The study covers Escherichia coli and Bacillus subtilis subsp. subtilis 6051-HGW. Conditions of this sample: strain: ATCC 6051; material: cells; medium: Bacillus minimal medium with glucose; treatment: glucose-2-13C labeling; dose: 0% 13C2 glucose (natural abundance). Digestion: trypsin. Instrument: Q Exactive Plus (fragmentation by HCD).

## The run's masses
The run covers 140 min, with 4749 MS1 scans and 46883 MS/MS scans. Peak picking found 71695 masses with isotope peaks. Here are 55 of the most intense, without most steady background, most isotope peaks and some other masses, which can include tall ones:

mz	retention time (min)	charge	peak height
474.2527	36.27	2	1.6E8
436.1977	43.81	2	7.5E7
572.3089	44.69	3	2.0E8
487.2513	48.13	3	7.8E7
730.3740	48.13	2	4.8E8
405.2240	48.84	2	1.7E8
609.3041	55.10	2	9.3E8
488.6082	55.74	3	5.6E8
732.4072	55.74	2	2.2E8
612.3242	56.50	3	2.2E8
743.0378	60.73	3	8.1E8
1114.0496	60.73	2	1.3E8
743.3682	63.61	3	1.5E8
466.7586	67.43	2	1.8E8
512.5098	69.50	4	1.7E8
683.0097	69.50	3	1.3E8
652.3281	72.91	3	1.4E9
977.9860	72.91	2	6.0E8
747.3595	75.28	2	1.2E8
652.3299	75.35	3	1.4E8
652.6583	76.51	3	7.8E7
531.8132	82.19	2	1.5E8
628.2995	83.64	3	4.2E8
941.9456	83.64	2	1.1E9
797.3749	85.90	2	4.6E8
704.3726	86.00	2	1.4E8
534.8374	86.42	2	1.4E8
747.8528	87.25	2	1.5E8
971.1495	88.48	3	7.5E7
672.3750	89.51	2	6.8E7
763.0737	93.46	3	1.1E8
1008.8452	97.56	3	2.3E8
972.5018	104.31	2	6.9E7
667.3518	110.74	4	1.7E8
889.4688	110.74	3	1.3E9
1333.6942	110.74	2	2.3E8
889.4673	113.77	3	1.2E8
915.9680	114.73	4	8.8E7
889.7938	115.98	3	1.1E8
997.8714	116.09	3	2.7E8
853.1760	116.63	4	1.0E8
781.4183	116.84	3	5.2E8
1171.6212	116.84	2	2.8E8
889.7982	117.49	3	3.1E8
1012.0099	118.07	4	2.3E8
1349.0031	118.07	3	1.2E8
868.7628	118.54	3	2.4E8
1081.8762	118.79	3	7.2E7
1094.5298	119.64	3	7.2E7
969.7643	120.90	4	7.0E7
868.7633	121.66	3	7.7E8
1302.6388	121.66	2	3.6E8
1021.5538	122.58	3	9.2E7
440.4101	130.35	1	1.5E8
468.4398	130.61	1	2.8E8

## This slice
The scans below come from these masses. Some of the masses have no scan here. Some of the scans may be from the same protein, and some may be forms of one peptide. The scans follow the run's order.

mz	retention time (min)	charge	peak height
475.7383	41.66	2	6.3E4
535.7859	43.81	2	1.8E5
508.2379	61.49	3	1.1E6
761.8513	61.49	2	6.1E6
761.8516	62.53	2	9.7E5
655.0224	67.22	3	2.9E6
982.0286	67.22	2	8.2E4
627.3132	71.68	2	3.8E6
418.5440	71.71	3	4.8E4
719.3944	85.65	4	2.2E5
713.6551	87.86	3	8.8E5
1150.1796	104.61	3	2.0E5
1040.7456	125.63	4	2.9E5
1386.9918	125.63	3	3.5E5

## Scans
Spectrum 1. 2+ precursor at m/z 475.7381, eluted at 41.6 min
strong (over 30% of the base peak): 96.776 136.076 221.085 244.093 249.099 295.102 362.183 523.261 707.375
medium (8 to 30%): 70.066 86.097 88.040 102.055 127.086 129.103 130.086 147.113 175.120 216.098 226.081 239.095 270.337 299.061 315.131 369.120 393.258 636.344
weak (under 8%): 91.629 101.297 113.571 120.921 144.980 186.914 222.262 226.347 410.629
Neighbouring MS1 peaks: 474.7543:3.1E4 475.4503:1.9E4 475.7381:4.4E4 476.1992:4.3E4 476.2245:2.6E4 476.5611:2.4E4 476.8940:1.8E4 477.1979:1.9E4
Sequences that fit:
* NEAINAYR, probability 98%
Peak identities:
| m/z | ion |
|---|---|
| 136.076 | imm Y |
| 523.261 | y4 |
| 244.093 | b2 |
| 707.375 | y6 |
| 216.098 | a2 |
| 636.344 | y5 |
| 86.097 | imm L/I |
| 102.055 | imm E |
| 226.081 | b2-H2O |
| 175.120 | y1 |
| 315.131 | b3 |

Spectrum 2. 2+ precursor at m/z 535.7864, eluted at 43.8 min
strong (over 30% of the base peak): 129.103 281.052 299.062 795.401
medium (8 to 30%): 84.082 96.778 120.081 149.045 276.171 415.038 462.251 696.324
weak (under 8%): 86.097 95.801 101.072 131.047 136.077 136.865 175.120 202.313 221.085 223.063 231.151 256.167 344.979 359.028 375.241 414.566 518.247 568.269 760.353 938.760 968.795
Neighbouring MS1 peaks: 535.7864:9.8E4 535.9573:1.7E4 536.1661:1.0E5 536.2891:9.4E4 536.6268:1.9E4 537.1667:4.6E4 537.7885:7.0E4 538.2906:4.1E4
Sequences that fit:
* FKVQEYTR, probability 99%
Peak identities:
| m/z | ion |
|---|---|
| 795.401 | b6 |
| 276.171 | b2 |
| 696.324 | y5 |
| 84.082 | imm K-NH3 |
| 462.251 | y7^2 |
| 120.081 | imm F |
| 175.120 | y1 |
| 568.269 | y4 |
| 375.241 | b3 |
| 101.072 | imm Q |
| 136.077 | imm Y |

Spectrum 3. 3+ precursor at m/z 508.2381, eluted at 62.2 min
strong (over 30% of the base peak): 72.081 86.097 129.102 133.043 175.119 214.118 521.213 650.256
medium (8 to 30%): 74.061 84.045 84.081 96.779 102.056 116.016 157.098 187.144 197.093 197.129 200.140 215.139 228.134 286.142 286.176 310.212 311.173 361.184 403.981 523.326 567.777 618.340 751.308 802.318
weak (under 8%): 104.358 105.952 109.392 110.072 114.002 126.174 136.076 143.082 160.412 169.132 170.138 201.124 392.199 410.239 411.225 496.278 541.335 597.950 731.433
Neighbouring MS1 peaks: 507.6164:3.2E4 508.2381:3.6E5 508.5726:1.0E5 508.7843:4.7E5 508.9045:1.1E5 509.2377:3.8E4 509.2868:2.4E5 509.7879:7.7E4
Sequences that fit:
* VNITLAC[Carbamidomethyl]TEC[Carbamidomethyl]GER, probability 99%
Peak identities:
| m/z | ion |
|---|---|
| 72.081 | imm V |
| 86.097 | imm L/I |
| 521.213 | y4 |
| 214.118 | b2 |
| 133.043 | imm C(cam) |
| 650.256 | y5 |
| 175.119 | y1 |
| 215.139 | internal IT |
| 187.144 | internal IT-CO |
| 361.184 | y3 |
| 102.056 | imm E |
| 74.061 | imm T |
| 751.308 | y6 |
| 200.140 | internal NI-CO |
| 84.045 | imm E-H2O |
| 197.129 | internal IT-H2O |
| 197.093 | b2-NH3 |
| 523.326 | b5-H2O |
| 228.134 | internal NI |
| 286.176 | internal TLA |
| 541.335 | b5 |
| 410.239 | b4-H2O |
| 411.225 | b4-NH3 |

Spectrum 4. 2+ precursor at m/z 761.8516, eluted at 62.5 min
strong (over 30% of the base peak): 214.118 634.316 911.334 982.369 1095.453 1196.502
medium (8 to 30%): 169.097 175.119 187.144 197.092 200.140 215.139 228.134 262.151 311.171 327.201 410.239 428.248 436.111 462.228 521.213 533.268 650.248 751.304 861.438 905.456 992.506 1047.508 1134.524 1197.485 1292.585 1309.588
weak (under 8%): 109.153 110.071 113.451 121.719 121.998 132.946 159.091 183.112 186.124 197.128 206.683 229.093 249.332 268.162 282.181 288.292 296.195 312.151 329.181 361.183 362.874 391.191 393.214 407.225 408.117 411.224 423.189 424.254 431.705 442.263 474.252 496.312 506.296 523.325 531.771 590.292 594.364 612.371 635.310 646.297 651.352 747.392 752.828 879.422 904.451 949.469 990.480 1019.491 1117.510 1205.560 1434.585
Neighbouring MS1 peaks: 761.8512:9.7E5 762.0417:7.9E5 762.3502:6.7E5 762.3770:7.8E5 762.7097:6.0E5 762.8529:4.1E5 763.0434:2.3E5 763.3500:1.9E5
The same neutral mass as scan 3, at another charge and at about the same time. Recurring here: that scan's b2, y1, y3, y4 and y6.
Sequences that fit:
* VNITLAC[Carbamidomethyl]TEC[Carbamidomethyl]GER, probability 99%
Peak identities:
| m/z | ion |
|---|---|
| 214.118 | b2 |
| 982.369 | y8 |
| 1196.502 | y10 |
| 911.334 | y7 |
| 1095.453 | y9 |
| 410.239 | b4-H2O |
| 1309.588 | y11 |
| 215.139 | internal IT |
| 751.304 | y6 |
| 428.248 | b4 |
| 327.201 | b3 |
| 200.140 | internal NI-CO |
| 311.171 | internal NIT-H2O |
| 197.092 | b2-NH3 |
| 175.119 | y1 |
| 187.144 | internal IT-CO |
| 521.213 | y4 |
| 228.134 | internal NI |
| 523.325 | b5-H2O |
| 361.183 | y3 |
| 197.128 | internal IT-H2O |
| 411.224 | b4-NH3 |
| 329.181 | internal NIT |
| 594.364 | b6-H2O |
| 442.263 | internal NITL |
| 612.371 | b6 |
| 646.297 | y11-H2O^2 |
| 186.124 | a2 |

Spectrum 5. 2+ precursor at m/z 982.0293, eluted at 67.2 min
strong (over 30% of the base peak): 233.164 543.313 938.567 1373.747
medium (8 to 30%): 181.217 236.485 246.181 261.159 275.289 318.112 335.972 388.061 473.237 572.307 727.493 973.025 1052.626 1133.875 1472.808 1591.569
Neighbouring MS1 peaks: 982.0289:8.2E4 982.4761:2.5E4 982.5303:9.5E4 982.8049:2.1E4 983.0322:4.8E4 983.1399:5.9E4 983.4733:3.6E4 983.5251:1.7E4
Sequences that fit:
* FIETVGTYNPVAKPAEVK, probability 90%
Peak identities:
| m/z | ion |
|---|---|
| 543.313 | y5 |
| 1373.747 | y13 |
| 233.164 | a2 |
| 938.567 | y9 |
| 1472.808 | y14 |
| 473.237 | b4-H2O |
| 572.307 | b5-H2O |
| 261.159 | b2 |
| 246.181 | y2 |
| 973.025 | p-H2O^2 |

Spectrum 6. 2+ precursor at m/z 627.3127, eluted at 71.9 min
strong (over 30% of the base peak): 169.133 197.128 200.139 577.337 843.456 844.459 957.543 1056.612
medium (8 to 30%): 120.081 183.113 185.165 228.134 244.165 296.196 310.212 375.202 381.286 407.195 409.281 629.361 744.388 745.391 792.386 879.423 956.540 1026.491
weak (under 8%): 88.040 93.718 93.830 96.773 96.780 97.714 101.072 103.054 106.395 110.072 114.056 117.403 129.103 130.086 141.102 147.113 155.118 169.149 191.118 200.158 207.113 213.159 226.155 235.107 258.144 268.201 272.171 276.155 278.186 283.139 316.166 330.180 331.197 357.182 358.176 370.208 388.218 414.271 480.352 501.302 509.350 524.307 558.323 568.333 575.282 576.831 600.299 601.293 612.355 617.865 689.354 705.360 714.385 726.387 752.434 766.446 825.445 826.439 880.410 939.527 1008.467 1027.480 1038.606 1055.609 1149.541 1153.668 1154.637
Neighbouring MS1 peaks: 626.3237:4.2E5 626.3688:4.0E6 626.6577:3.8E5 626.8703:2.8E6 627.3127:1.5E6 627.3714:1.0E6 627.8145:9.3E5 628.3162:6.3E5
Sequences that fit:
* NLFSSQGIMEK, probability 99%
Peak identities:
| m/z | ion |
|---|---|
| 200.139 | a2 |
| 1026.491 | y9 |
| 120.081 | imm F |
| 879.423 | y8 |
| 228.134 | b2 |
| 792.386 | y7 |
| 407.195 | y3 |
| 375.202 | b3 |
| 129.103 | y1-H2O |
| 147.113 | y1 |
| 130.086 | y1-NH3 |
| 358.176 | b3-NH3 |
| 101.072 | imm Q |
| 276.155 | y2 |
| 705.360 | y6 |
| 258.144 | y2-H2O |
Apparently also in the isolation window: VPVIVDAGIGSPK/2 at m/z 626.37, with b2 197.128, y2 244.165, b3 296.196, y3 331.197, y4 388.218, b4 409.281, y5 501.302, y6 558.323, y7 629.361, y8 744.388, y9 843.456, y10 956.540, y11 1055.609

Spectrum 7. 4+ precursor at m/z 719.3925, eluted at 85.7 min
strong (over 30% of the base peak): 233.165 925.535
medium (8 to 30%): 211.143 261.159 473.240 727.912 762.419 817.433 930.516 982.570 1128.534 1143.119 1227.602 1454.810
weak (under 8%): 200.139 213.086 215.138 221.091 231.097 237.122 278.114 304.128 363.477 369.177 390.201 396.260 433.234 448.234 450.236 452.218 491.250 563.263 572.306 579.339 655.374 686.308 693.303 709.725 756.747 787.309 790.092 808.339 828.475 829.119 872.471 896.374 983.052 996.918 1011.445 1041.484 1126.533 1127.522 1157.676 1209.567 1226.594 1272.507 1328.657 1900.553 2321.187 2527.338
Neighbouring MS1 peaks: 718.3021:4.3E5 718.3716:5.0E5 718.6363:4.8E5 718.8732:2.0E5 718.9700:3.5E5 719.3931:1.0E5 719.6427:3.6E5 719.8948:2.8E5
Compared with scan 5, this peptide measures about 911.50 Da heavier. Recurring here: scan 5's b2. Moved by the same mass: that scan's y2 to 1157.676 (y10 here), y5 to 1454.810 (y13 here).
Sequences that fit:
* FIETVGTYNPVAKPAEVKIDEELALK, probability 90%
Peak identities:
| m/z | ion |
|---|---|
| 233.165 | a2 |
| 925.535 | y17^2 |
| 261.159 | b2 |
| 727.912 | y13^2 |
| 1454.810 | y13 |
| 1143.119 | y21^2 |
| 930.516 | y8 |
| 762.419 | y21^3 |
| 473.240 | b4-H2O |
| 982.570 | y18^2 |
| 817.433 | y7 |
| 829.119 | y23^3 |
| 200.139 | internal AK |
| 572.306 | b5-H2O |
| 278.114 | internal YN |
| 709.725 | y19^3 |
| 491.250 | b4 |
| 213.086 | internal ET-H2O |
| 655.374 | y18^3 |
| 231.097 | internal ET |
| 390.201 | b3 |
| 579.339 | y10^2 |
| 872.471 | b24^3 |
| 1157.676 | y10 |
| 396.260 | internal PVAK |

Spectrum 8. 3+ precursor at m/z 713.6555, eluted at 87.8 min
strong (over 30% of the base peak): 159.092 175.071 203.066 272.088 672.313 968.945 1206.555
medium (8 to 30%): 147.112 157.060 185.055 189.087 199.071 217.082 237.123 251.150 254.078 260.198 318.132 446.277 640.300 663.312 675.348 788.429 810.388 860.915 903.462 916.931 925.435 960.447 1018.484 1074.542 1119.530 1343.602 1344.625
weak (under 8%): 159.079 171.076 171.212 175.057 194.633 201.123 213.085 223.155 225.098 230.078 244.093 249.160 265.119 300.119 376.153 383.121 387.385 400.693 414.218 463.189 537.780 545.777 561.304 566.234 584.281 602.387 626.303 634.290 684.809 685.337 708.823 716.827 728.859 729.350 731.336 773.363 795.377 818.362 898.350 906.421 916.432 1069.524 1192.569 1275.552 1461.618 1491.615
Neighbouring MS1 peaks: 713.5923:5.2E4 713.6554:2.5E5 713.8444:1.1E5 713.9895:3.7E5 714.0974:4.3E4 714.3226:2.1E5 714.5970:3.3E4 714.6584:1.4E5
Sequences that fit:
* DSSETYLHSTDDLNDWIK, probability 99%
Peak identities:
| m/z | ion |
|---|---|
| 175.071 | a2 |
| 1206.555 | y10 |
| 159.092 | imm W |
| 672.313 | y11^2 |
| 968.945 | y16^2 |
| 203.066 | b2 |
| 272.088 | b3-H2O |
| 860.915 | y14^2 |
| 1343.602 | y11 |
| 147.112 | y1 |
| 446.277 | y3 |
| 185.055 | b2-H2O |
| 788.429 | y6 |
| 217.082 | internal SE |
| 675.348 | y5 |
| 189.087 | internal ST |
| 960.447 | y16-NH3^2 |
| 1018.484 | y8 |
| 663.312 | y11-H2O^2 |
| 260.198 | y2 |
| 1119.530 | y9 |
| 810.388 | y13^2 |
| 916.931 | y15-NH3^2 |
| 199.071 | internal SE-H2O |
| 903.462 | y7 |
| 237.123 | internal TY-CO |
| 318.132 | internal SET |
| 925.435 | y15^2 |
| 251.150 | internal LH |
| 728.859 | y12^2 |
| 916.432 | y15-H2O^2 |
| 300.119 | internal SET-H2O |
| 265.119 | internal TY |
| 561.304 | y4 |
| 225.098 | internal HS |
| 223.155 | internal LH-CO |
| 171.076 | internal ST-H2O |
| 230.078 | internal ND |

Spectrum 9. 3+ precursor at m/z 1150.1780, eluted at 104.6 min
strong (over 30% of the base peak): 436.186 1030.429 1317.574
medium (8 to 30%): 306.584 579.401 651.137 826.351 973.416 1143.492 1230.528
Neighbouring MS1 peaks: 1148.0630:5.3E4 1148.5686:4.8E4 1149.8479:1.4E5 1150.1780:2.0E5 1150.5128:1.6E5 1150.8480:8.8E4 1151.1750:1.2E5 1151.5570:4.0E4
Sequences that fit:
* FLAFC[Carbamidomethyl]SLATEGYGQNNTQQSSIGFNEFC[Carbamidomethyl]EK via the M+1 peak, probability 40%
* FLAFC[Carbamidomethyl]SLATEGYGQNN[Deamidated]TQQSSIGFNEFC[Carbamidomethyl]EK, probability 10%
* FLAFC[Carbamidomethyl]SLATEGYGQN[Deamidated]NTQQSSIGFNEFC[Carbamidomethyl]EK, probability 5%
Deamidation and a 13C precursor both add about 1 Da.
Peak identities for the leading candidate:
| m/z | ion |
|---|---|
| 1030.429 | y8 |
| 1317.574 | y11 |
| 436.186 | y3 |
| 1230.528 | y10 |
| 973.416 | y7 |
| 1143.492 | y9 |
| 826.351 | y6 |

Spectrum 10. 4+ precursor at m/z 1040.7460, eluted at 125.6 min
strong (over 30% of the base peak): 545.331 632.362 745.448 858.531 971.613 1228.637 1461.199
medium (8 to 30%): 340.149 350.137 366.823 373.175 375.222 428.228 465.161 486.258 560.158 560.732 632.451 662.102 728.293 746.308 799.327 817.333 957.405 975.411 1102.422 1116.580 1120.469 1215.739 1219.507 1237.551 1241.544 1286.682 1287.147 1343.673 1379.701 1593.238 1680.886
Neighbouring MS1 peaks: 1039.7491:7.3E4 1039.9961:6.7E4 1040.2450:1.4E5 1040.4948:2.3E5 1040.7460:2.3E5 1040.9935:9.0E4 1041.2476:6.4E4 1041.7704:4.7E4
Sequences that fit:
* EEVSDWAGTYVYADDPEVEDDRVWDMLILLSGIDLK via the M+3 peak, probability 90%
Peak identities:
| m/z | ion |
|---|---|
| 545.331 | y5 |
| 632.362 | y6 |
| 858.531 | y8 |
| 971.613 | y9 |
| 745.448 | y7 |
| 1228.637 | y21^2 |
| 465.161 | internal YADD |
| 1237.551 | b11 |
| 1343.673 | y23^2 |
| 375.222 | y3 |
| 340.149 | b3-H2O |
| 728.293 | b6-H2O |
| 1215.739 | y11 |
| 957.405 | b9-H2O |
| 1120.469 | b10-H2O |
| 373.175 | internal SGID |
| 799.327 | b7-H2O |
| 350.137 | internal YAD |
| 817.333 | b7 |
| 975.411 | b9 |
| 746.308 | b6 |

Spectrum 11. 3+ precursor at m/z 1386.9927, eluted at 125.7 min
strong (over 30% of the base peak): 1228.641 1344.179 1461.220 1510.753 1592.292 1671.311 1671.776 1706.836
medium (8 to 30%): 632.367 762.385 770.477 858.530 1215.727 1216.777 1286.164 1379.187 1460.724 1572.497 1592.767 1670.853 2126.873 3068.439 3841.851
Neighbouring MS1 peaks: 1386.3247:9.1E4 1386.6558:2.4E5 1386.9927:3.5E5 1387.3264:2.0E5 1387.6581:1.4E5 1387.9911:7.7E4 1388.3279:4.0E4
Sequences that fit:
* EEVSDWAGTYVYADDPEVEDDRVWDMLILLSGIDLK via the M+2 peak, probability 60%
Peak identities:
| m/z | ion |
|---|---|
| 1228.641 | y21^2 |
| 1461.220 | y25^2 13C |
| 632.367 | y6 |
| 1215.727 | y11 |
| 1460.724 | y25^2 |
| 858.530 | y8 |
| 1379.187 | y24^2 |
| 1286.164 | y22^2 |

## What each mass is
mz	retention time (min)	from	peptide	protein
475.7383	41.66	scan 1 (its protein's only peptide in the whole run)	NEAINAYR	yolB (rests on one peptide)
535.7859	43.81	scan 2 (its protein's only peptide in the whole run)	FKVQEYTR	rpsN1 (rests on one peptide)
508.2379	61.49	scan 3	VNITLAC[Carbamidomethyl]TEC[Carbamidomethyl]GER	rpmGA
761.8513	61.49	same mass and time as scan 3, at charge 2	VNITLAC[Carbamidomethyl]TEC[Carbamidomethyl]GER	rpmGA
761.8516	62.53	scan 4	VNITLAC[Carbamidomethyl]TEC[Carbamidomethyl]GER	rpmGA
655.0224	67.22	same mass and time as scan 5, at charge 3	FIETVGTYNPVAKPAEVK	rpsP
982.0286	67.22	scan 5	FIETVGTYNPVAKPAEVK	rpsP
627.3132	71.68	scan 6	NLFSSQGIMEK	rpsP
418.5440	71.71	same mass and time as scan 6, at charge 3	NLFSSQGIMEK	rpsP
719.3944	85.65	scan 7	FIETVGTYNPVAKPAEVKIDEELALK	rpsP
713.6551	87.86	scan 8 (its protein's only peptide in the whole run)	DSSETYLHSTDDLNDWIK	yxzC (rests on one peptide)
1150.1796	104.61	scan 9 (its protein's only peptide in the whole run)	FLAFC[Carbamidomethyl]SLATEGYGQNNTQQSSIGFNEFC[Carbamidomethyl]EK via the M+1 peak (only a guess)	yolB, if the peptide is right (rests on one peptide)
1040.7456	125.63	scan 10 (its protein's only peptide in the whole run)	EEVSDWAGTYVYADDPEVEDDRVWDMLILLSGIDLK via the M+3 peak	yxzC (rests on one peptide)
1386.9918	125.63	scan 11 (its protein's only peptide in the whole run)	EEVSDWAGTYVYADDPEVEDDRVWDMLILLSGIDLK via the M+2 peak (uncertain)	yxzC, if the peptide is right (rests on one peptide)

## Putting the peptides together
- Scans 5, 6 and 7: 3 peptides of Small ribosomal subunit protein bS16 (rpsP, P21474). These scans cover residues 33-58 and 72-82 of its 90 residues.
- Scans 8 and 10: 2 peptides of Uncharacterized protein YxzC (yxzC, O32286). These scans cover residues 65-118 of its 122 residues. Scan 11 may belong here too.